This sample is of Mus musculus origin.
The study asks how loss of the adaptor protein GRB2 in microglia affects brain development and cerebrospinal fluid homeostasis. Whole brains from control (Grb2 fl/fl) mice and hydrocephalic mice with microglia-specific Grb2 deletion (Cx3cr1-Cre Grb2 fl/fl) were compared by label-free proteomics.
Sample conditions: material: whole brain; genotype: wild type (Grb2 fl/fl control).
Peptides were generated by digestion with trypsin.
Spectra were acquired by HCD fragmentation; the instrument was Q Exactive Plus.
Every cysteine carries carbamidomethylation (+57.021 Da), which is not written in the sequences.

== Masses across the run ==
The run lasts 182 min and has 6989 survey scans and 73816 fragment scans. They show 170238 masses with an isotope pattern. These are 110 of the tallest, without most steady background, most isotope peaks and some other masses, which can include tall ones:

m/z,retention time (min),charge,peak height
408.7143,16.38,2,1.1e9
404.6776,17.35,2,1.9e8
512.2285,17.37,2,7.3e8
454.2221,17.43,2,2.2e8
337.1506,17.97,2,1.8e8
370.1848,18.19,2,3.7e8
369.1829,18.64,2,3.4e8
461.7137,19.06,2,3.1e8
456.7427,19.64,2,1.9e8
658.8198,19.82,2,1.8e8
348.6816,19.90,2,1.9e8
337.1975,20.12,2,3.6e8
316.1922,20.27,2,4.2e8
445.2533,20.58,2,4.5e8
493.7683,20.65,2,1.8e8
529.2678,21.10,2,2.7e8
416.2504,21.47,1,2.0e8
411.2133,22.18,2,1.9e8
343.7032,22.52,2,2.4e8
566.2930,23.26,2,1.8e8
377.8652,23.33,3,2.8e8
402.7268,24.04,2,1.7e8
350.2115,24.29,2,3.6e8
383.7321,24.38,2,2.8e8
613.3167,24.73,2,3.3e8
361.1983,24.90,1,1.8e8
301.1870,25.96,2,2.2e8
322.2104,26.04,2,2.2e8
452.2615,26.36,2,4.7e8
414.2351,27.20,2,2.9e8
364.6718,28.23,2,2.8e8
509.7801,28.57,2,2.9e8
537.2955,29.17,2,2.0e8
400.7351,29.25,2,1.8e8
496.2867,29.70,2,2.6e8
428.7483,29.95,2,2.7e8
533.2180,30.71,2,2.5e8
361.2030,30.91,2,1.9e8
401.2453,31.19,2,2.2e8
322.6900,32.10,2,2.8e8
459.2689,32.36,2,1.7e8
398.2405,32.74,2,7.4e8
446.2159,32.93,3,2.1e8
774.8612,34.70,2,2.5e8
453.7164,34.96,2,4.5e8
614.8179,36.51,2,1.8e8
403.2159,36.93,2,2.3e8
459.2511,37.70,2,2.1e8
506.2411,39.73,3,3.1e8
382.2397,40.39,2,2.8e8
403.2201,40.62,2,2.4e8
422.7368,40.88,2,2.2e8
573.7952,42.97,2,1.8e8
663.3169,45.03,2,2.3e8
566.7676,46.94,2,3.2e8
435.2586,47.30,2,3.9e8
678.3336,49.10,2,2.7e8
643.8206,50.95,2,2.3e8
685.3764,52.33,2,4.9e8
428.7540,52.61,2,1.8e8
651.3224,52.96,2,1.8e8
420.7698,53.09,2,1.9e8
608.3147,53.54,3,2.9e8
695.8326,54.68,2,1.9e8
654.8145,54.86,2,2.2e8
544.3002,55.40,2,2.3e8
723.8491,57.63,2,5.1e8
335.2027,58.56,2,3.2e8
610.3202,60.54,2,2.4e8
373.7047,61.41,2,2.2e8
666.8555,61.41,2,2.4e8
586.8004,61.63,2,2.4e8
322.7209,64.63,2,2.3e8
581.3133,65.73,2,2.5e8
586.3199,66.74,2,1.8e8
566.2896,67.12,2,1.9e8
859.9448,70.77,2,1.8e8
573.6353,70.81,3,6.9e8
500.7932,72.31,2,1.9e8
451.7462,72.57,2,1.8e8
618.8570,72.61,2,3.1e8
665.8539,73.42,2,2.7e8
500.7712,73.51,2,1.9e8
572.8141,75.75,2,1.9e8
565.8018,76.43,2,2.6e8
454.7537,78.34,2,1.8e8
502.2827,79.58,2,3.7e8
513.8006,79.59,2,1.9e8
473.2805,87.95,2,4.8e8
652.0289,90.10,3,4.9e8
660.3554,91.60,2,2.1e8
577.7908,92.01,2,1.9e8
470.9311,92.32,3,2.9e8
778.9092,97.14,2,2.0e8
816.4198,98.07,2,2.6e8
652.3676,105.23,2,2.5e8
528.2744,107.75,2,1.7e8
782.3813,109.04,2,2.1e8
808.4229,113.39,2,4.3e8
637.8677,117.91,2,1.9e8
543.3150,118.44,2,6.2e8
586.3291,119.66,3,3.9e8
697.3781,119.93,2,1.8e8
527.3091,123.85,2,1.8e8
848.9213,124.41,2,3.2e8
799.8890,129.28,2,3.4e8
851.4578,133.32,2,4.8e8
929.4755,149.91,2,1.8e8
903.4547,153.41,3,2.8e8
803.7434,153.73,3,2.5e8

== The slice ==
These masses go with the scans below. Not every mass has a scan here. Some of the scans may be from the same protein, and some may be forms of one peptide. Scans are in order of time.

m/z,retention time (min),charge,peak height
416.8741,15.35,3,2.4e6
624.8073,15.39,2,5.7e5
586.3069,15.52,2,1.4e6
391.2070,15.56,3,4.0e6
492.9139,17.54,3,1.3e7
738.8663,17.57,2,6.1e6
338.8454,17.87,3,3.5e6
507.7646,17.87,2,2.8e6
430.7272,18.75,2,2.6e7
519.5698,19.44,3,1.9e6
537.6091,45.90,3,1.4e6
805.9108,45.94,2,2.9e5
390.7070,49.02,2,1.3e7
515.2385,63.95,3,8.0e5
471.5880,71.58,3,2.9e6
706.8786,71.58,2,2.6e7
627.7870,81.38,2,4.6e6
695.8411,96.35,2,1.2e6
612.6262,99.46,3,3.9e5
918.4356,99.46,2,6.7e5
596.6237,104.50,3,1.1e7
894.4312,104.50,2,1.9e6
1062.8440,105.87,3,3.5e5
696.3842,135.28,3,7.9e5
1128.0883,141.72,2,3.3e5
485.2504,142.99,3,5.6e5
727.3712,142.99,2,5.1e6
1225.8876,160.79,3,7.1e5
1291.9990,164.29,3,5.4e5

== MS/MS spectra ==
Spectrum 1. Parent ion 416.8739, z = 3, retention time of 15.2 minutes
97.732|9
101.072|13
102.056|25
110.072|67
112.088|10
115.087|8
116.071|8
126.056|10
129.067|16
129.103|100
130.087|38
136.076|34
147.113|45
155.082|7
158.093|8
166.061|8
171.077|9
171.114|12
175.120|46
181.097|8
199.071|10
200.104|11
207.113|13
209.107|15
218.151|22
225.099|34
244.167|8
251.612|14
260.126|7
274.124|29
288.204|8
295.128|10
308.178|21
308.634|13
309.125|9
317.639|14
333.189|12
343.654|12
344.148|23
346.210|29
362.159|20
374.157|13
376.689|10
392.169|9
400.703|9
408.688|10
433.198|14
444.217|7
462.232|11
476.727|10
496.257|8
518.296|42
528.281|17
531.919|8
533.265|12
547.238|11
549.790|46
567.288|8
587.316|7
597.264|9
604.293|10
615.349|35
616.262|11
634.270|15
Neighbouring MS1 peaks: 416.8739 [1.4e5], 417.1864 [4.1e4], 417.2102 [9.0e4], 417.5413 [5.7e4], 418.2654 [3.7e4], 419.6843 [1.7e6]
Peptide call: SHHANSPTAGAAK (prob. 0.99)
From: Microtubule-associated protein RP/EB family member 2 (Mapre2, Q8R001)
Fragment annotation: 101.072 is int. AG-CO, 110.072 is H immonium, 129.067 is int. AG, 129.103 is y1-H2O, 130.087 is y1-NH3, 147.113 is y1, 200.104 is int. AGA, 218.151 is y2, 225.099 is b2, 274.124 is b5++, 308.178 is y7++, 308.634 is b6-H2O++, 309.125 is b6-NH3++, 317.639 is b6++, 344.148 is b3-H2O, 346.210 is y4, 362.159 is b3, 433.198 is b4, 518.296 is y6, 547.238 is b5, 615.349 is y7, 616.262 is b6-H2O, 634.270 is b6

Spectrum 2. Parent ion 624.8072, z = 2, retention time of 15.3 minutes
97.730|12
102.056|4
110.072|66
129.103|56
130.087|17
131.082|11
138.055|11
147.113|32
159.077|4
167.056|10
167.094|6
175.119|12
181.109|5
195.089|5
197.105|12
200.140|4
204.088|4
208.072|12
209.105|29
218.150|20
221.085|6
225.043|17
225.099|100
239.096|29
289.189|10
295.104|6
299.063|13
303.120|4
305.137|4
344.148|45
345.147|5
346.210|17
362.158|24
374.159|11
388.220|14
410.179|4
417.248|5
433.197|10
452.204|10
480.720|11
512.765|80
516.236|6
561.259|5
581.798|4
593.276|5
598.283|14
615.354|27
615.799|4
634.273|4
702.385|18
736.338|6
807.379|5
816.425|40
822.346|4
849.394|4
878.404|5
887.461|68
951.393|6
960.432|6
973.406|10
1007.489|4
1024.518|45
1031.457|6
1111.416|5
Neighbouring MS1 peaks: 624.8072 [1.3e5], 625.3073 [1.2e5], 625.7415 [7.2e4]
Same neutral mass as scan 1, in a different charge state and at about the same time. Shared peaks include scan 1's b2, b3, b4, b6, y1, y2, y4 and y7.
Peptide call: SHHANSPTAGAAK (prob. 0.99)
From: Microtubule-associated protein RP/EB family member 2 (Mapre2, Q8R001)
Fragment annotation: 110.072 is H immonium, 129.103 is y1-H2O, 130.087 is y1-NH3, 147.113 is y1, 181.109 is int. HA-CO, 197.105 is a2, 200.140 is y2-H2O, 209.105 is int. HA, 218.150 is y2, 225.099 is b2, 289.189 is y3, 344.148 is b3-H2O, 346.210 is y4, 362.158 is b3, 410.179 is int. HANS, 417.248 is y5, 433.197 is b4, 452.204 is b9++, 480.720 is b10++, 512.765 is y11++, 516.236 is b11++, 615.354 is y7, 615.799 is parent-H2O++, 634.273 is b6, 702.385 is y8, 816.425 is y9, 887.461 is y10, 960.432 is b10, 1007.489 is y11-NH3, 1024.518 is y11

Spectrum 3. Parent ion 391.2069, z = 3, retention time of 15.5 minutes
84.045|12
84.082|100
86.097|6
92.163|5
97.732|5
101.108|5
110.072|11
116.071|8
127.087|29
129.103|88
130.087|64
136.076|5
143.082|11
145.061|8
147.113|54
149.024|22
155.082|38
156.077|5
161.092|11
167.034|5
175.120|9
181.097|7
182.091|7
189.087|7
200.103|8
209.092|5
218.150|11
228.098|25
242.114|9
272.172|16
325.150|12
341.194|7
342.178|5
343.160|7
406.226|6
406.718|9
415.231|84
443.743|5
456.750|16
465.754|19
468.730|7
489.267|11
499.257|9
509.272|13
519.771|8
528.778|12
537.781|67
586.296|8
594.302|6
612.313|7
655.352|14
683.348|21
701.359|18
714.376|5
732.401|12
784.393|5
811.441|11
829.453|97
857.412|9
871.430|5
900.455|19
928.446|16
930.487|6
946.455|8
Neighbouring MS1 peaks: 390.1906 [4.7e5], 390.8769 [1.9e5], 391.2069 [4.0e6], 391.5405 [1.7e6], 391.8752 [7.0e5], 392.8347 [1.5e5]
Peptide call: PGSTPSRPSSAK (prob. 0.99)
From: Microtubule-associated protein RP/EB family member 2 (Mapre2, Q8R001)
Fragment annotation: 84.082 is K-NH3 immonium, 101.108 is K immonium, 127.087 is a2, 129.103 is y1-H2O, 130.087 is y1-NH3, 145.061 is int. GS, 147.113 is y1, 155.082 is b2, 161.092 is int. ST-CO, 189.087 is int. ST, 218.150 is y2, 242.114 is b3, 325.150 is b4-H2O, 341.194 is int. PSR, 342.178 is b7++, 343.160 is b4, 406.226 is y8-H2O++, 406.718 is y8-NH3++, 415.231 is y8++, 456.750 is y9-H2O++, 465.754 is y9++, 468.730 is b10-H2O++, 489.267 is y5, 509.272 is y10++, 528.778 is y11-H2O++, 537.781 is y11++, 612.313 is int. PSRPSS, 655.352 is a7, 683.348 is b7, 732.401 is y7, 811.441 is y8-H2O, 829.453 is y8

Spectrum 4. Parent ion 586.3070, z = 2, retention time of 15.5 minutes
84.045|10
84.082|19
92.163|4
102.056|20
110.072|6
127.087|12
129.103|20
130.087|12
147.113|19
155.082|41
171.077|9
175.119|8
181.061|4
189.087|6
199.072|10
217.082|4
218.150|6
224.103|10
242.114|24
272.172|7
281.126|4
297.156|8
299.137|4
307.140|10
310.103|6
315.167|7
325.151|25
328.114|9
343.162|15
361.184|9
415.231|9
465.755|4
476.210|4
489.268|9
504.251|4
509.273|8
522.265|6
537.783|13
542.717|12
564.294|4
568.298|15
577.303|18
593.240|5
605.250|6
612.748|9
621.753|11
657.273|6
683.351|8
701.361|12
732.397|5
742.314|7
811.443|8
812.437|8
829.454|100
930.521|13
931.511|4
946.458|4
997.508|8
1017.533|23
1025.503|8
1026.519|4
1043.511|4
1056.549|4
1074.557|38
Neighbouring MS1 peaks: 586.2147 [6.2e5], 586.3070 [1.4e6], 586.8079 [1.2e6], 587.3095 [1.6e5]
Same neutral mass as scan 3, in a different charge state and at about the same time. Recurring here: scan 3's y2, y5, y7, y8, y8++, y9++, y10++ and y11++.
Peptide call: PGSTPSRPSSAK (prob. 0.99)
From: Microtubule-associated protein RP/EB family member 2 (Mapre2, Q8R001)
Fragment annotation: 84.082 is K-NH3 immonium, 127.087 is a2, 129.103 is y1-H2O, 130.087 is y1-NH3, 147.113 is y1, 155.082 is b2, 171.077 is int. ST-H2O, 189.087 is int. ST, 218.150 is y2, 224.103 is b3-H2O, 242.114 is b3, 315.167 is a4, 325.151 is b4-H2O, 343.162 is b4, 415.231 is y8++, 465.755 is y9++, 489.268 is y5, 504.251 is b11-H2O++, 509.273 is y10++, 537.783 is y11++, 577.303 is parent-H2O++, 683.351 is b7, 732.397 is y7, 811.443 is y8-H2O, 829.454 is y8, 997.508 is a11, 1017.533 is y10, 1025.503 is b11, 1056.549 is y11-H2O, 1074.557 is y11

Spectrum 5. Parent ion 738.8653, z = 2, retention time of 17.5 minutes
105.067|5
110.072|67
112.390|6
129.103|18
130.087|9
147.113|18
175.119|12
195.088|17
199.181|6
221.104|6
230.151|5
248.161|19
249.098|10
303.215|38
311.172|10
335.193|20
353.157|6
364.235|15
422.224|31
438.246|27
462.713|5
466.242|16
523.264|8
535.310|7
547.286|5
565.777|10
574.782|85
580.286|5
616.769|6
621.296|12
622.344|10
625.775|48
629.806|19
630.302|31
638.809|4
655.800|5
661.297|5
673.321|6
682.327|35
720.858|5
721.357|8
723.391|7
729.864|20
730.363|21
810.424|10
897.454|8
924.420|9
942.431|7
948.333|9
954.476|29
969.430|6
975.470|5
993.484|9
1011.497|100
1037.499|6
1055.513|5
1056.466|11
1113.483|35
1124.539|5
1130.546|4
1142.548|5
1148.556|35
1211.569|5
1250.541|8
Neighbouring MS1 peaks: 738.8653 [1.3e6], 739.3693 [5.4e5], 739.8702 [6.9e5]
Peptide call: ISQHGGSSTSLSSTK (prob. 0.99)
From: Serine/threonine-protein kinase DCLK1 (Dclk1, Q9JLM8)
Fragment annotation: 110.072 is H immonium, 129.103 is y1-H2O, 130.087 is y1-NH3, 147.113 is y1, 195.088 is int. HG, 230.151 is y2-H2O, 248.161 is y2, 311.172 is b3-H2O, 335.193 is y3, 353.157 is int. SQH, 422.224 is y4, 438.246 is a4, 462.713 is b10-H2O++, 466.242 is b4, 523.264 is b5, 535.310 is y5, 565.777 is y12-H2O++, 574.782 is y12++, 580.286 is b6, 622.344 is y6, 629.806 is y13-H2O++, 630.302 is y13-NH3++, 638.809 is y13++, 673.321 is y14-H2O++, 682.327 is y14++, 723.391 is y7, 729.864 is parent-H2O++, 730.363 is parent-NH3++, 810.424 is y8, 897.454 is y9, 924.420 is b10-H2O, 942.431 is b10, 954.476 is y10, 993.484 is y11-H2O, 1011.497 is y11, 1037.499 is b11-H2O, 1055.513 is b11, 1124.539 is b12-H2O, 1130.546 is y12-H2O, 1142.548 is b12, 1148.556 is y12, 1211.569 is b13-H2O

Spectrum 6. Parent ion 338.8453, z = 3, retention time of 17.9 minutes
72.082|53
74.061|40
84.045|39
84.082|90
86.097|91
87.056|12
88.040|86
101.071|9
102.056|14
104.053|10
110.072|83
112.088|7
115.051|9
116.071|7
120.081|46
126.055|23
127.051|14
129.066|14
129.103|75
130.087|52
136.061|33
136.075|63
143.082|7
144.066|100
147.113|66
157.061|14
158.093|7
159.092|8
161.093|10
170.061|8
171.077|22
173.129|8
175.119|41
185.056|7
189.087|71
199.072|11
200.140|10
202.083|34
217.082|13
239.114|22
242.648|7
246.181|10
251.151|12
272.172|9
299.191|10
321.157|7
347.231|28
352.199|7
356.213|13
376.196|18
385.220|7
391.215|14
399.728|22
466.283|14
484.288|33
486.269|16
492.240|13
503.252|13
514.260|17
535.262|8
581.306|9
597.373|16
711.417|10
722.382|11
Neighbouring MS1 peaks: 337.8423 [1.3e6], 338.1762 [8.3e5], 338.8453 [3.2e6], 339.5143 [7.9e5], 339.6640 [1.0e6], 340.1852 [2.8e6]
Peptide call: DTSNLHTVK (prob. 0.99)
From: Neurexin-1 (Nrxn1, Q9CS84)
Fragment annotation: 72.082 is V immonium, 74.061 is y1++, 84.082 is K-NH3 immonium, 86.097 is L/I immonium, 87.056 is N immonium, 88.040 is a1, 110.072 is H immonium, 129.103 is y1-H2O, 130.087 is y1-NH3, 147.113 is y1, 189.087 is a2, 199.072 is b2-H2O, 202.083 is int. SN, 217.082 is b2, 239.114 is int. HT, 242.648 is y4++, 246.181 is y2, 251.151 is int. LH, 299.191 is y5++, 347.231 is y3, 352.199 is int. LHT, 356.213 is y6++, 391.215 is y7-NH3++, 399.728 is y7++, 466.283 is y4-H2O, 484.288 is y4, 597.373 is y5, 711.417 is y6

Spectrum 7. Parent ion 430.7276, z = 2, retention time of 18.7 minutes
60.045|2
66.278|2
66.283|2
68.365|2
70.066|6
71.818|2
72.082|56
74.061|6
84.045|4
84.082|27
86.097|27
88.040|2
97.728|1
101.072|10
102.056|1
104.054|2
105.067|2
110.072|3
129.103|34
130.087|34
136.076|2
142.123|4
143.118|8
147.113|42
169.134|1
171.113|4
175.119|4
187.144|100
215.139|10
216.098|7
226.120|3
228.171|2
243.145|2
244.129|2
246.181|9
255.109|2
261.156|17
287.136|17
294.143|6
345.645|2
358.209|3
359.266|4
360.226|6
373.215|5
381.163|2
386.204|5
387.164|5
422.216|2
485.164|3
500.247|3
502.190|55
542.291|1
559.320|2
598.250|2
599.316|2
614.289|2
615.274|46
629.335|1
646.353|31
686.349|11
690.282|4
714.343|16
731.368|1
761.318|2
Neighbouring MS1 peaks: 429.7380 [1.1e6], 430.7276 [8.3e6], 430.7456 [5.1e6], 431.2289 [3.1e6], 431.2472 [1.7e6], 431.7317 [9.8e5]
Peptide call: DRDDIVK (prob. 0.99)
From: Plasma membrane calcium-transporting ATPase 1 (Atp2b1, G5E829)
Fragment annotation: 72.082 is V immonium, 84.082 is K-NH3 immonium, 86.097 is L/I immonium, 88.040 is a1, 129.103 is y1-H2O, 130.087 is y1-NH3, 147.113 is y1, 228.171 is y2-H2O, 246.181 is y2, 255.109 is b2-NH3, 359.266 is y3, 373.215 is y6++, 387.164 is b3, 422.216 is parent-NH3++, 485.164 is b4-NH3, 500.247 is int. RDDI, 502.190 is b4, 598.250 is b5-NH3, 615.274 is b5, 686.349 is a6, 714.343 is b6

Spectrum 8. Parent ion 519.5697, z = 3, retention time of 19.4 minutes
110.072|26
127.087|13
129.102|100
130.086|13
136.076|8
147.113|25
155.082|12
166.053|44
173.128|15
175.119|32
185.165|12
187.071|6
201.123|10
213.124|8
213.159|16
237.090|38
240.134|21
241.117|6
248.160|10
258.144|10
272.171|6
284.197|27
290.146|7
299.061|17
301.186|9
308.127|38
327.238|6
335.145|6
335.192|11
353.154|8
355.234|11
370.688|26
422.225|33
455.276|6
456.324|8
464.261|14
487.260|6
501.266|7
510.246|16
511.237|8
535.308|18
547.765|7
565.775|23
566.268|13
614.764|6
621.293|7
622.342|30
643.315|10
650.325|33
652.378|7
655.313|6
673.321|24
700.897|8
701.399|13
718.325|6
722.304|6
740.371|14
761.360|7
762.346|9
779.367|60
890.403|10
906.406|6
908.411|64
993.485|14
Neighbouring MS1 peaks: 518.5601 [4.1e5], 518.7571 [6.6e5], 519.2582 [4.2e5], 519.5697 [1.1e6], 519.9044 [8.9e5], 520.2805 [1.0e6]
Peptide call: ISQHGGSS(ph)TSLSSTK (prob. 0.40); or ISQHGGS(ph)STSLSSTK (prob. 0.40); or ISQHGGSST(ph)SLSSTK (prob. 0.10)
From: Serine/threonine-protein kinase DCLK1 (Dclk1, Q9JLM8)
Fragment annotation for the leading candidate: 110.072 is H immonium, 129.102 is y1-H2O, 130.086 is y1-NH3, 147.113 is y1, 173.128 is a2, 201.123 is b2, 248.160 is y2, 301.186 is a3, 335.145 is int. SQH-H2O, 335.192 is y3, 353.154 is int. SQH, 422.225 is y4, 535.308 is y5, 565.775 is y12-H3PO4++, 614.764 is y12++, 622.342 is y6, 673.321 is y14-H3PO4++, 722.304 is y14++, 993.485 is y11-H3PO4

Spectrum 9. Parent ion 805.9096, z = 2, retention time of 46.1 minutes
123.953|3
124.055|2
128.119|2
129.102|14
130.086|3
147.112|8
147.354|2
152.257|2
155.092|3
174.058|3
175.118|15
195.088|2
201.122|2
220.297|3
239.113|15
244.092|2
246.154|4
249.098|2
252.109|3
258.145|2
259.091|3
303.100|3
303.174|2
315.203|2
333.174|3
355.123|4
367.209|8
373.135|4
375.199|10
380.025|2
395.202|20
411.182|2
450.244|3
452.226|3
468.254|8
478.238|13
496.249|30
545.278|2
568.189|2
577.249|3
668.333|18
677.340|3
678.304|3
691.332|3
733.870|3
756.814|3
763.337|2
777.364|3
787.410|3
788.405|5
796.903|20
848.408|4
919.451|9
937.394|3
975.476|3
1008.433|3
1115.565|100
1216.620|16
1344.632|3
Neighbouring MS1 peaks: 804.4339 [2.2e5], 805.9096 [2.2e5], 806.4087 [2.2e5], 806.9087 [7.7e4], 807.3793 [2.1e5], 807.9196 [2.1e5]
Peptide call: ASVHTPVAAVTSDEAR (prob. 0.99)
From: Arf-GAP with coiled-coil, ANK repeat and PH domain-containing protein (Acap2, A0A338P6P6)
Fragment annotation: 175.118 is y1, 201.122 is int. VT, 239.113 is int. HT, 246.154 is y2, 258.145 is b3, 367.209 is a4, 375.199 is y3, 395.202 is b4, 468.254 is a5, 478.238 is b5-H2O, 496.249 is b5, 577.249 is y5, 668.333 is y13-H2O++, 677.340 is y13++, 678.304 is y6, 777.364 is y7, 796.903 is parent-H2O++, 848.408 is y8, 919.451 is y9, 1115.565 is y11, 1216.620 is y12

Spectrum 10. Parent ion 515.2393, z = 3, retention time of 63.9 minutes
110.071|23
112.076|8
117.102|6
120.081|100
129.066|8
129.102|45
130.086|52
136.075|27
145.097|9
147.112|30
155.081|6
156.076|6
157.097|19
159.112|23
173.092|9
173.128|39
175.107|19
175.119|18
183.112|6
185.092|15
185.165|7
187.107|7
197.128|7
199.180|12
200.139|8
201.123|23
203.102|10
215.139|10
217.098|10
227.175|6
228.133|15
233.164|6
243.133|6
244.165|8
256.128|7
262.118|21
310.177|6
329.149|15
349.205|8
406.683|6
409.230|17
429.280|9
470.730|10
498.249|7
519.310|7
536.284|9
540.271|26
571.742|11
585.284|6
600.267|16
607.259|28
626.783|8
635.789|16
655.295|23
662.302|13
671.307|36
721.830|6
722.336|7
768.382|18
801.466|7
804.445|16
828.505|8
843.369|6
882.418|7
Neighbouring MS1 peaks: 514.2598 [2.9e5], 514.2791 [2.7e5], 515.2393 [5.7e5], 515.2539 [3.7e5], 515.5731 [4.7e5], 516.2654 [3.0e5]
Peptide call: unidentified

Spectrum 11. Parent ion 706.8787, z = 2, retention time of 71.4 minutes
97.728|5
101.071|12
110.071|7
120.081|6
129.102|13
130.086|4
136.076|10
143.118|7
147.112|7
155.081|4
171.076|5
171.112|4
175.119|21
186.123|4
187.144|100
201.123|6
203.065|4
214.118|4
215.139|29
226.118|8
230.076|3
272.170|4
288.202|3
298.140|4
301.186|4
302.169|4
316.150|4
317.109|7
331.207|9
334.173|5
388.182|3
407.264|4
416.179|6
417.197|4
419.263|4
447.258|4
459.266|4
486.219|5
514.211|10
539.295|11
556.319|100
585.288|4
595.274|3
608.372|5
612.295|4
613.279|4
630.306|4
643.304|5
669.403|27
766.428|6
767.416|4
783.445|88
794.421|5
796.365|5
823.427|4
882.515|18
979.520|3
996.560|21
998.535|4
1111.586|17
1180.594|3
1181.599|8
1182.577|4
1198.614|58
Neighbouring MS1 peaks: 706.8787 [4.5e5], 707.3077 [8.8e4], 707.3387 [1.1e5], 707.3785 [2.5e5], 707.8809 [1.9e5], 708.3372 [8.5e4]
Peptide call: TLSDNVNLPQGVR (prob. 0.99)
From: Serine/threonine-protein kinase DCLK1 (Dclk1, Q9JLM8)
Fragment annotation: 101.071 is Q immonium, 175.119 is y1, 186.123 is int. NV-CO, 187.144 is a2, 201.123 is int. LS, 203.065 is int. SD, 214.118 is int. NV, 215.139 is b2, 226.118 is int. PQ, 230.076 is int. DN, 298.140 is int. LSD-H2O, 302.169 is b3, 316.150 is int. LSD, 317.109 is int. SDN, 331.207 is y3, 416.179 is int. SDNV, 417.197 is b4, 459.266 is y4, 514.211 is b5-NH3, 539.295 is y5-NH3, 556.319 is y5, 612.295 is b6-H2O, 613.279 is b6-NH3, 630.306 is b6, 669.403 is y6, 783.445 is y7, 882.515 is y8, 996.560 is y9, 1111.586 is y10, 1180.594 is y11-H2O, 1181.599 is y11-NH3, 1198.614 is y11

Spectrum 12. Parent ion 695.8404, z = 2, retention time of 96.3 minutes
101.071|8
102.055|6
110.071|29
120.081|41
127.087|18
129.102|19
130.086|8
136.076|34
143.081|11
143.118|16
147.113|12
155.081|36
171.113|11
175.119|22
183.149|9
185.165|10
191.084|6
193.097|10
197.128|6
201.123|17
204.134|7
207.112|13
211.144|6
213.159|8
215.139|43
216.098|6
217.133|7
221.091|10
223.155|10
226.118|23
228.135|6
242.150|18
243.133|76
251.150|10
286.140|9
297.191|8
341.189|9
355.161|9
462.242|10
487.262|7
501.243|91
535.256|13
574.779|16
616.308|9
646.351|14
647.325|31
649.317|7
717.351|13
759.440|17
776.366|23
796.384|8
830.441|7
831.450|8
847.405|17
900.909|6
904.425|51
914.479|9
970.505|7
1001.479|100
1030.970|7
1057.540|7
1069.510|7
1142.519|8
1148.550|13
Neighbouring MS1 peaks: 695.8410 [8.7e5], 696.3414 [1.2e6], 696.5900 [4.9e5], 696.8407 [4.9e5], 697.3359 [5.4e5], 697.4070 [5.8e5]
Peptide call: LEFPGAEGQWTR (prob. 0.99)
From: Neurexin-1 (Nrxn1, Q9CS84)
Fragment annotation: 101.071 is Q immonium, 102.055 is E immonium, 120.081 is F immonium, 127.087 is int. PG-CO, 155.081 is int. PG, 175.119 is y1, 215.139 is a2, 226.118 is int. PGA, 243.133 is b2, 355.161 is int. PGAE, 462.242 is y3, 501.243 is y9++, 574.779 is y10++, 647.325 is y5, 776.366 is y6, 847.405 is y7, 904.425 is y8, 1001.479 is y9, 1148.550 is y10

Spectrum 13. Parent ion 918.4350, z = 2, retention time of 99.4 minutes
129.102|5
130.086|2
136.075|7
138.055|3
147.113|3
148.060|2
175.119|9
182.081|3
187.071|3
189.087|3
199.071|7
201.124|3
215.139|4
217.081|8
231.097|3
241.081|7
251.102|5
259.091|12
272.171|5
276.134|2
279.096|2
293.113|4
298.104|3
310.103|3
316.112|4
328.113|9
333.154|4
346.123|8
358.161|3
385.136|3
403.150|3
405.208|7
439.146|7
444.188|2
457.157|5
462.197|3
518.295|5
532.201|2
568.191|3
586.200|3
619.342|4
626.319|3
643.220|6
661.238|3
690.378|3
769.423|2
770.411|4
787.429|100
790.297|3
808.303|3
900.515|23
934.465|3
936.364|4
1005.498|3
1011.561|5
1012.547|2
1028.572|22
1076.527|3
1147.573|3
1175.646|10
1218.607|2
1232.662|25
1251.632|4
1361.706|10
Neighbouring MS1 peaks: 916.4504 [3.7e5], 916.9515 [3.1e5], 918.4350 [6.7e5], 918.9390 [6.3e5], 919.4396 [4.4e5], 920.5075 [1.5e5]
Peptide call: EESEEGFQIPATITER (prob. 0.99)
From: Serine/threonine-protein kinase DCLK1 (Dclk1, Q9JLM8)
Fragment annotation: 175.119 is y1, 187.071 is int. EG, 189.087 is int. ES-CO, 199.071 is int. ES-H2O, 215.139 is int. TI, 217.081 is int. ES, 231.097 is a2, 241.081 is b2-H2O, 259.091 is b2, 276.134 is int. FQ, 298.104 is int. EEG-H2O, 316.112 is int. EEG, 328.113 is b3-H2O, 333.154 is int. GFQ, 346.123 is b3, 405.208 is y3, 457.157 is b4-H2O, 462.197 is int. EGFQ, 518.295 is y4, 586.200 is b5-H2O, 619.342 is y5, 643.220 is b6-H2O, 661.238 is b6, 690.378 is y6, 769.423 is y7-H2O, 770.411 is y7-NH3, 787.429 is y7, 790.297 is b7-H2O, 808.303 is b7, 900.515 is y8, 936.364 is b8, 1011.561 is y9-NH3, 1028.572 is y9, 1175.646 is y10, 1232.662 is y11, 1361.706 is y12

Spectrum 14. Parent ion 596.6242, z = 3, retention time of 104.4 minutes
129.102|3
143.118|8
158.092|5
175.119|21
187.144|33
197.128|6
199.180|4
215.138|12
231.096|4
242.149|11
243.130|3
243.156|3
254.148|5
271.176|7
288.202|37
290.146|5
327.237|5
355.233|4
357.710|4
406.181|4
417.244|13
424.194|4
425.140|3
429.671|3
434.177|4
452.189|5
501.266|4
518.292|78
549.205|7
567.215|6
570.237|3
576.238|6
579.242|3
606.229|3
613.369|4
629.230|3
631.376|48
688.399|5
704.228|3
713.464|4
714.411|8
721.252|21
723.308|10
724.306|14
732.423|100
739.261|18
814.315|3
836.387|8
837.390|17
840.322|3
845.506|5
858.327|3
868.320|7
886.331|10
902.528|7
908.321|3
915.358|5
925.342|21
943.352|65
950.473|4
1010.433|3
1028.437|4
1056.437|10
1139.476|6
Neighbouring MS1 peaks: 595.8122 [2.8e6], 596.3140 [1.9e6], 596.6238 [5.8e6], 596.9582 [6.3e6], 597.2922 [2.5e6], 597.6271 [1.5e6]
Peptide call: EANHDGDFGITLTELR (prob. 0.99)
From: Plasma membrane calcium-transporting ATPase 1 (Atp2b1, G5E829)
Fragment annotation: 158.092 is y1-NH3, 175.119 is y1, 187.144 is int. IT-CO, 197.128 is int. IT-H2O, 215.138 is int. IT, 231.096 is int. TE, 271.176 is y2-NH3, 288.202 is y2, 357.710 is y6-H2O++, 417.244 is y3, 424.194 is a4, 425.140 is int. HDGD, 434.177 is b4-H2O, 452.189 is b4, 501.266 is y4-NH3, 518.292 is y4, 549.205 is b5-H2O, 567.215 is b5, 570.237 is b11-H2O++, 579.242 is b11++, 606.229 is b6-H2O, 613.369 is y5-H2O, 631.376 is y5, 714.411 is y6-H2O, 721.252 is b7-H2O, 732.423 is y6, 739.261 is b7, 845.506 is y7, 868.320 is b8-H2O, 886.331 is b8, 902.528 is y8, 915.358 is a9, 925.342 is b9-H2O, 943.352 is b9, 1028.437 is a10, 1056.437 is b10, 1139.476 is b11-H2O
Apparently also in the isolation window: AGLILFGNDDR, charge 2, m/z 595.81; its peaks: 242.149 is b3, 290.146 is y2, 355.233 is b4, 576.238 is y5, 723.308 is y6, 836.387 is y7

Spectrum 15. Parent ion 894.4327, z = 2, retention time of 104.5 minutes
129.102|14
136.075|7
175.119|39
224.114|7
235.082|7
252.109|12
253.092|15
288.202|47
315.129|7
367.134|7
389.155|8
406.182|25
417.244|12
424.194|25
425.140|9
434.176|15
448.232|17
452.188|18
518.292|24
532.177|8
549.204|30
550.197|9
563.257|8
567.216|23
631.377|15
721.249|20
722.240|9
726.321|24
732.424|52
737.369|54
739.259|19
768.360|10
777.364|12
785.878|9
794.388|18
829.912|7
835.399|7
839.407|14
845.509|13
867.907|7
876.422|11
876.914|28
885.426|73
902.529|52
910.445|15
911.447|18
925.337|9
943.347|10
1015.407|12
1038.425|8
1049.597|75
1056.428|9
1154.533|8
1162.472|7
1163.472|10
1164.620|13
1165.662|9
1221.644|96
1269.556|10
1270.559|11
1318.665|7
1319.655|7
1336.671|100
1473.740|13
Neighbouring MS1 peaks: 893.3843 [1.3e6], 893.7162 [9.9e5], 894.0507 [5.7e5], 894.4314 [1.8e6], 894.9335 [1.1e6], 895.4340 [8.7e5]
The same neutral mass as scan 14, in a different charge state and at about the same time. Recurring here: scan 14's y1, y2, y3, y4, y5, y6, y7 and y8.
Peptide call: EANHDGDFGITLTELR (prob. 0.99)
From: Plasma membrane calcium-transporting ATPase 1 (Atp2b1, G5E829)
Fragment annotation: 175.119 is y1, 224.114 is int. NH-CO, 252.109 is int. NH, 253.092 is int. HD, 288.202 is y2, 315.129 is b3, 367.134 is int. NHD, 417.244 is y3, 424.194 is a4, 425.140 is int. HDGD, 434.176 is b4-H2O, 452.188 is b4, 518.292 is y4, 549.204 is b5-H2O, 567.216 is b5, 631.377 is y5, 721.249 is b7-H2O, 722.240 is b7-NH3, 732.424 is y6, 737.369 is y13++, 739.259 is b7, 785.878 is y14-NH3++, 794.388 is y14++, 829.912 is y15++, 845.509 is y7, 885.426 is parent-H2O++, 902.529 is y8, 925.337 is b9-H2O, 943.347 is b9, 1038.425 is b10-H2O, 1049.597 is y9, 1056.428 is b10, 1164.620 is y10, 1221.644 is y11, 1270.559 is b12, 1318.665 is y12-H2O, 1319.655 is y12-NH3, 1336.671 is y12, 1473.740 is y13

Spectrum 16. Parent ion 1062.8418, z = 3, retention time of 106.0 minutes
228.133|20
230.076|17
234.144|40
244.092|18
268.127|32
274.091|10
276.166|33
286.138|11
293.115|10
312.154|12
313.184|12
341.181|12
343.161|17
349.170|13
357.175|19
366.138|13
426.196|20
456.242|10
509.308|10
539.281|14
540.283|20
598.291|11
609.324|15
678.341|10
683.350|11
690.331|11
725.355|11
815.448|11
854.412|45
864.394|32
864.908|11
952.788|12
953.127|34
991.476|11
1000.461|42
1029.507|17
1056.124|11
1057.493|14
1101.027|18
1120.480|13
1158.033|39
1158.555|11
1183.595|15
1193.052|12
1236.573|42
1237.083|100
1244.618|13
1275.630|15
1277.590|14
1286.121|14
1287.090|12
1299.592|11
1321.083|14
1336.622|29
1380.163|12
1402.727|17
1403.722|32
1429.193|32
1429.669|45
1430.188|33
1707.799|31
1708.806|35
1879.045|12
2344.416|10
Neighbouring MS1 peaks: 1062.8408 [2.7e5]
Peptide call: ESLPSTVSANSLYEPEGERQESSVFLDSK at M+1 (prob. 0.90)
From: Arf-GAP with coiled-coil, ANK repeat and PH domain-containing protein (Acap2, A0A338P6P6)
Fragment annotation: 234.144 is y2, 268.127 is int. PST-H2O, 286.138 is int. PST, 312.154 is b3-H2O, 349.170 is y3, 609.324 is y5, 854.412 is y15++, 952.788 is y26+++, 953.127 is y26+++ iso1, 991.476 is y17-H2O++, 1000.461 is y17++, 1193.052 is y21++, 1236.573 is y22++, 1237.083 is y22++ iso1, 1277.590 is y23-NH3++, 1286.121 is y23++, 1336.622 is y24++, 1380.163 is y25++, 1707.799 is y15, 1708.806 is y15 iso1

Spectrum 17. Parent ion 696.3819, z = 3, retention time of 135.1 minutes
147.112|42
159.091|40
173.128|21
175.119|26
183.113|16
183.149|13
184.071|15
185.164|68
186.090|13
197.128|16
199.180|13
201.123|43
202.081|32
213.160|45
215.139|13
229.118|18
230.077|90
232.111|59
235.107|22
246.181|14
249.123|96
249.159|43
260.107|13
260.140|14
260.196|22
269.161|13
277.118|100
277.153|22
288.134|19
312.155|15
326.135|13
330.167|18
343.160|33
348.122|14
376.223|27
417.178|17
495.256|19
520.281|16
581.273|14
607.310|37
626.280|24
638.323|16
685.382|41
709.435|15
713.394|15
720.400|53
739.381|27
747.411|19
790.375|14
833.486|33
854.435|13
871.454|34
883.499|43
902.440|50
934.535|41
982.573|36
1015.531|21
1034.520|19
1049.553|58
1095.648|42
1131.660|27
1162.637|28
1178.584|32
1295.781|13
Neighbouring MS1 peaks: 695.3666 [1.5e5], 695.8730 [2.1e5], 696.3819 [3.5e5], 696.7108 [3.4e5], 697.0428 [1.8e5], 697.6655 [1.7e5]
Peptide call: FEVTWETVLVSSHGAVVVK (prob. 0.90)
From: A-type potassium channel modulatory protein DPP6 (Dpp6, Q9Z218)
Fragment annotation: 147.112 is y1, 159.091 is W immonium, 173.128 is y3++, 246.181 is y2, 249.123 is a2, 277.118 is b2, 312.155 is int. EVT-H2O, 330.167 is int. EVT, 417.178 is int. TWE, 709.435 is y7, 883.499 is y9, 982.573 is y10, 1095.648 is y11

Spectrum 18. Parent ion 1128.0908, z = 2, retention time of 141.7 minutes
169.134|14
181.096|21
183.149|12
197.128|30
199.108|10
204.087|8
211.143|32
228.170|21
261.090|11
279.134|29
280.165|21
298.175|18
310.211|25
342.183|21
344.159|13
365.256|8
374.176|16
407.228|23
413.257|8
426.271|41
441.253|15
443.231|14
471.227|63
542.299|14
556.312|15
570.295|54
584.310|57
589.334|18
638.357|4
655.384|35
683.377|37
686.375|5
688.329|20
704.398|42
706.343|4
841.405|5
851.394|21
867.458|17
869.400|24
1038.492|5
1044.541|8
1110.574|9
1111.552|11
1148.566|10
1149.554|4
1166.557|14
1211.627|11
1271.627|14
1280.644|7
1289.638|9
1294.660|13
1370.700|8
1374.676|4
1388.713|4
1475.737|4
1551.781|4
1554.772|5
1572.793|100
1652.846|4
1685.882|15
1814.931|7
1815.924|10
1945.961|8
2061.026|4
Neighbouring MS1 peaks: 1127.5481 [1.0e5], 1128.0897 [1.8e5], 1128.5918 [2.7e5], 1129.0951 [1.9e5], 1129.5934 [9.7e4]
Peptide call: VPLMELPTYTGSVYPTVKPY (prob. 0.99)
From: A-type potassium channel modulatory protein DPP6 (Dpp6, Q9Z218)
Fragment annotation: 169.134 is a2, 181.096 is int. PT-H2O, 183.149 is int. PL-CO, 197.128 is b2, 199.108 is int. PT, 211.143 is int. PL, 228.170 is int. VK, 261.090 is int. ME, 279.134 is y2, 280.165 is int. PTV-H2O, 298.175 is int. PTV, 310.211 is b3, 342.183 is int. PLM, 374.176 is int. LME, 407.228 is y3, 413.257 is a4, 426.271 is int. PTVK, 441.253 is b4, 471.227 is int. PLME, 542.299 is a5, 570.295 is b5, 584.310 is int. PLMEL, 589.334 is y5-H2O, 655.384 is a6, 683.377 is b6, 704.398 is y6, 867.458 is y7, 1044.541 is b9, 1110.574 is y10, 1211.627 is y11, 1271.627 is b12-H2O, 1289.638 is b12, 1370.700 is b13-H2O, 1388.713 is b13, 1475.737 is y13, 1551.781 is b14, 1554.772 is y14-H2O, 1572.793 is y14, 1685.882 is y15, 1814.931 is y16, 1815.924 is y16 iso1, 1945.961 is y17

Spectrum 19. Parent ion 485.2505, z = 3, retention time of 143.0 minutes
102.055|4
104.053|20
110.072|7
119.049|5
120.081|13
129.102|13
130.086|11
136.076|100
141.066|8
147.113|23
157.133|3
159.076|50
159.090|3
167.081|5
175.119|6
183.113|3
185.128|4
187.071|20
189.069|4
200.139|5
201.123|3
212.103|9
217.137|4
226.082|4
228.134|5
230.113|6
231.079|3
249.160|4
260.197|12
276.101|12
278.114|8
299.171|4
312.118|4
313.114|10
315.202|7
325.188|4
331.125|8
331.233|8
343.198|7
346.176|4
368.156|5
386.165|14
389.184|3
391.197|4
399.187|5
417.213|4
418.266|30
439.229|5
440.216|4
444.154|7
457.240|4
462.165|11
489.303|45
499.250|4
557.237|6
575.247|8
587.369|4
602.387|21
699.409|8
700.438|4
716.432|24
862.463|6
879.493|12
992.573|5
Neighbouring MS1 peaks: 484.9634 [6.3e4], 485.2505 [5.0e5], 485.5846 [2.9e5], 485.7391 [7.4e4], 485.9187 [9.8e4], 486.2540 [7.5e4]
Peptide call: DASGMLYNLASAIK (prob. 0.99)
From: Serine/threonine-protein kinase DCLK1 (Dclk1, Q9JLM8)
Fragment annotation: 104.053 is M immonium, 129.102 is y1-H2O, 130.086 is y1-NH3, 136.076 is Y immonium, 147.113 is y1, 157.133 is int. LA-CO, 159.076 is a2, 185.128 is int. LA, 187.071 is b2, 189.069 is int. GM, 200.139 is int. NL-CO, 201.123 is y4-NH3++, 212.103 is int. ASA-H2O, 228.134 is int. NL, 230.113 is int. ASA, 260.197 is y2, 276.101 is int. SGM, 278.114 is int. YN, 299.171 is int. NLA, 313.114 is b4-H2O, 331.125 is b4, 331.233 is y3, 343.198 is int. LASA, 389.184 is int. SGML, 391.197 is int. LYN, 418.266 is y4, 444.154 is b5-H2O, 462.165 is b5, 489.303 is y5, 557.237 is b6-H2O, 575.247 is b6, 602.387 is y6, 699.409 is y7-NH3, 716.432 is y7, 862.463 is y8-NH3, 879.493 is y8, 992.573 is y9

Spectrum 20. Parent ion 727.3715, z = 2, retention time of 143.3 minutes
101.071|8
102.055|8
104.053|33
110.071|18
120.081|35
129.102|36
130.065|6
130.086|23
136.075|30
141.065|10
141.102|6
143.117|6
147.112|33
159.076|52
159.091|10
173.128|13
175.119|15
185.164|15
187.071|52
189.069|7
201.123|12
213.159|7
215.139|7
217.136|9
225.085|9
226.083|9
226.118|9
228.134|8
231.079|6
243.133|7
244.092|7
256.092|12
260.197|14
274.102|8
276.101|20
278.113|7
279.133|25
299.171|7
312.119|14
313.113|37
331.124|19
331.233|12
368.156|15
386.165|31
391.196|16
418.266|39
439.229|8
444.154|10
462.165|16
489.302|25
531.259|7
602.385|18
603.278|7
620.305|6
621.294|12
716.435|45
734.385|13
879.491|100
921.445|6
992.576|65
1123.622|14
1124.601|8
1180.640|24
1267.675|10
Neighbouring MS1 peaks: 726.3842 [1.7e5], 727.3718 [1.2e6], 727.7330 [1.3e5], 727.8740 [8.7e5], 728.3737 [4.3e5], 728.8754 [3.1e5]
The same neutral mass as scan 19, in a different charge state and at about the same time. The peaks in common include scan 19's y2, y3, y4, y5, y6, y7, y8 and y9.
Peptide call: DASGMLYNLASAIK (prob. 0.99)
From: Serine/threonine-protein kinase DCLK1 (Dclk1, Q9JLM8)
Fragment annotation: 104.053 is M immonium, 129.102 is y1-H2O, 130.086 is y1-NH3, 136.075 is Y immonium, 147.112 is y1, 159.076 is a2, 187.071 is b2, 189.069 is int. GM, 228.134 is int. NL, 256.092 is b3-H2O, 260.197 is y2, 274.102 is b3, 276.101 is int. SGM, 278.113 is int. YN, 299.171 is int. NLA, 313.113 is b4-H2O, 331.124 is b4, 331.233 is y3, 391.196 is int. LYN, 418.266 is y4, 444.154 is b5-H2O, 462.165 is b5, 489.302 is y5, 602.385 is y6, 716.435 is y7, 879.491 is y8, 992.576 is y9, 1123.622 is y10, 1180.640 is y11, 1267.675 is y12

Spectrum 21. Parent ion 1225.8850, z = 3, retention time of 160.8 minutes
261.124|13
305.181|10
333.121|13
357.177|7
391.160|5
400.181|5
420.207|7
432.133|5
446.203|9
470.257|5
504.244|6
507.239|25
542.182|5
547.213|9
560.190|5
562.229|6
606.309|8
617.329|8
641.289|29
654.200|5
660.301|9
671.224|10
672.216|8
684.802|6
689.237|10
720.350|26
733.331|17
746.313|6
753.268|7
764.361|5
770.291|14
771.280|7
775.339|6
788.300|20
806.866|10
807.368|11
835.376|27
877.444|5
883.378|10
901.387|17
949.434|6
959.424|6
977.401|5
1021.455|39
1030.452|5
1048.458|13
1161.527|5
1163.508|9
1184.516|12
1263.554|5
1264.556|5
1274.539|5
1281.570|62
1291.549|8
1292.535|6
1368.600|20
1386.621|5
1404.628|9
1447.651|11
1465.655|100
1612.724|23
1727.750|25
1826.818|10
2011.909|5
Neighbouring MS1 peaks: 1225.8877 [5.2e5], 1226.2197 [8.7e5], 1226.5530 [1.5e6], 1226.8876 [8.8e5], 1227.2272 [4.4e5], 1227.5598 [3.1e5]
Peptide call: GSGDDQEVLFDQILM(ox)GQVDFPSPYWDNVSDSAK (prob. 0.99)
From: Serine/threonine-protein kinase DCLK1 (Dclk1, Q9JLM8)
Fragment annotation: 261.124 is int. LM(ox), 305.181 is y3, 333.121 is int. M(ox)GQ, 357.177 is int. QEV, 391.160 is int. FDQ, 400.181 is int. GQVD, 420.207 is y4, 432.133 is b5, 446.203 is int. LM(ox)GQ, 470.257 is int. QEVL, 504.244 is int. LFDQ, 507.239 is y5, 542.182 is b6-H2O, 560.190 is b6, 562.229 is int. PYWD, 606.309 is y6, 641.289 is y11++, 671.224 is b7-H2O, 684.802 is y12++, 689.237 is b7, 720.350 is y7, 733.331 is y13++, 746.313 is int. PSPYWD, 770.291 is b8-H2O, 771.280 is b8-NH3, 775.339 is int. PYWDNV, 788.300 is b8, 806.866 is y14++, 807.368 is y14++ iso1, 835.376 is y8, 883.378 is b9-H2O, 901.387 is b9, 1021.455 is y9, 1030.452 is b10-H2O, 1048.458 is b10, 1184.516 is y10, 1263.554 is y11-H2O, 1264.556 is y11-NH3, 1281.570 is y11, 1291.549 is b12, 1368.600 is y12, 1386.621 is b13-H2O, 1404.628 is b13, 1447.651 is y13-H2O, 1465.655 is y13, 1612.724 is y14, 1727.750 is y15, 1826.818 is y16, 2011.909 is y18

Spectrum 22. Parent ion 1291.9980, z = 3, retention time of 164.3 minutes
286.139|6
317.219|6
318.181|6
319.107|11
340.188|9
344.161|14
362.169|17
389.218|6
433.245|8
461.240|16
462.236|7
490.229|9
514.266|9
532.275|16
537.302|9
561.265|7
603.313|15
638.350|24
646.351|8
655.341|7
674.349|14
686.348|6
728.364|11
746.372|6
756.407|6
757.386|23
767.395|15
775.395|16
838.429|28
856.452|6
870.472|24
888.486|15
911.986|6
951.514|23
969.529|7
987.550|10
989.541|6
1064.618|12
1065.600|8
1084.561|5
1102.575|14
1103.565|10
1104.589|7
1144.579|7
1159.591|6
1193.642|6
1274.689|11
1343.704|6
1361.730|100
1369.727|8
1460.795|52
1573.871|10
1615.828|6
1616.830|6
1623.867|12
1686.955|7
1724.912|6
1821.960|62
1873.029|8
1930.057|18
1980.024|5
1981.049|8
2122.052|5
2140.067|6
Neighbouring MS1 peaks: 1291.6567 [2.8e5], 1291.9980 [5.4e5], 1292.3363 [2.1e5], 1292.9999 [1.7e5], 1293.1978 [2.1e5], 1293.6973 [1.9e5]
Peptide call: LGDFGLATIVDGPLYTVCGTPTYVAPEIIAETGYGLK at M+2 (prob. 0.99)
From: Serine/threonine-protein kinase DCLK1 (Dclk1, Q9JLM8)
Fragment annotation: 286.139 is b3, 317.219 is y3, 318.181 is int. FGL, 319.107 is int. CGT, 340.188 is int. PEI, 344.161 is int. PTY-H2O, 362.169 is int. PTY, 389.218 is int. FGLA, 461.240 is int. PTYV, 462.236 is a5, 490.229 is b5, 532.275 is int. PTYVA, 537.302 is y5, 603.313 is b6, 638.350 is y6, 646.351 is a7, 674.349 is b7, 757.386 is b8-H2O, 767.395 is y7, 775.395 is b8, 838.429 is y8, 870.472 is b9-H2O, 888.486 is b9, 951.514 is y9, 969.529 is b10-H2O, 987.550 is b10, 1084.561 is b11-H2O, 1102.575 is b11, 1159.591 is b12, 1193.642 is y11, 1343.704 is y13-H2O, 1361.730 is y13, 1369.727 is b14, 1460.795 is y14, 1615.828 is b16-H2O, 1616.830 is b16-H2O iso1, 1623.867 is y15, 1724.912 is y16, 1821.960 is y17, 1980.024 is y19, 2122.052 is y20-H2O, 2140.067 is y20

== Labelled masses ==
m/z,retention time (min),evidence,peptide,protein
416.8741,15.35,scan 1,SHHANSPTAGAAK,Mapre2
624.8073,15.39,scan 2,SHHANSPTAGAAK,Mapre2
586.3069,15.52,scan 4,PGSTPSRPSSAK,Mapre2
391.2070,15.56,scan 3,PGSTPSRPSSAK,Mapre2
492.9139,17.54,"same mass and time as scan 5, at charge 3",ISQHGGSSTSLSSTK,Dclk1
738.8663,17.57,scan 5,ISQHGGSSTSLSSTK,Dclk1
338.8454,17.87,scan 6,DTSNLHTVK,Nrxn1
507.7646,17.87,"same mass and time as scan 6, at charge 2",DTSNLHTVK,Nrxn1
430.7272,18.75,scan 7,DRDDIVK,Atp2b1
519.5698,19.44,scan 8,ISQHGGSS(ph)TSLSSTK (site uncertain),Dclk1
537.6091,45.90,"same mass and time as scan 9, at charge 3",ASVHTPVAAVTSDEAR,Acap2
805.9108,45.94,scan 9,ASVHTPVAAVTSDEAR,Acap2
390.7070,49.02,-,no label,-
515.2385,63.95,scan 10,no label,-
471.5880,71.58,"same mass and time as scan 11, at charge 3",TLSDNVNLPQGVR,Dclk1
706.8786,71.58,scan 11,TLSDNVNLPQGVR,Dclk1
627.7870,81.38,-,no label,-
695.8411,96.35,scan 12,LEFPGAEGQWTR,Nrxn1
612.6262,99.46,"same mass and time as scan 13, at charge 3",EESEEGFQIPATITER,Dclk1
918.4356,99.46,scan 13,EESEEGFQIPATITER,Dclk1
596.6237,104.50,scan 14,EANHDGDFGITLTELR,Atp2b1
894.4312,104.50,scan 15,EANHDGDFGITLTELR,Atp2b1
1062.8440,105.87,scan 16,ESLPSTVSANSLYEPEGERQESSVFLDSK at M+1,Acap2
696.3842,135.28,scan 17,FEVTWETVLVSSHGAVVVK,Dpp6
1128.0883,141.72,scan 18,VPLMELPTYTGSVYPTVKPY,Dpp6
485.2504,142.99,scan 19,DASGMLYNLASAIK,Dclk1
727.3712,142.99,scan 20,DASGMLYNLASAIK,Dclk1
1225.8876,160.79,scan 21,GSGDDQEVLFDQILM(ox)GQVDFPSPYWDNVSDSAK,Dclk1
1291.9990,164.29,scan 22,LGDFGLATIVDGPLYTVCGTPTYVAPEIIAETGYGLK at M+2,Dclk1

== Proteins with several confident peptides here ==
- Scans 1, 2, 3 and 4: 2 peptides of Microtubule-associated protein RP/EB family member 2 (Mapre2, Q8R001). These scans cover residues 194-206 and 213-224 of its 326 residues.
- Scans 5, 8, 11, 13, 19, 20, 21 and 22: 6 peptides of Serine/threonine-protein kinase DCLK1 (Dclk1, Q9JLM8). These scans cover residues 94-106, 346-360, 390-405, 503-516, 547-583 and 605-637 of its 756 residues.
- Scans 6 and 12: 2 peptides of Neurexin-1 (Nrxn1, Q9CS84). These scans cover residues 31-42 and 1003-1011 of its 1514 residues.
- Scans 7, 14 and 15: 2 peptides of Plasma membrane calcium-transporting ATPase 1 (Atp2b1, G5E829). These scans cover residues 20-35 and 628-634 of its 1220 residues.
- Scans 9 and 16: 2 peptides of Arf-GAP with coiled-coil, ANK repeat and PH domain-containing protein (Acap2, A0A338P6P6). These scans cover residues 544-559 and 601-629 of its 805 residues.
- Scans 17 and 18: 2 peptides of A-type potassium channel modulatory protein DPP6 (Dpp6, Q9Z218). These scans cover residues 262-281 and 580-598 of its 804 residues.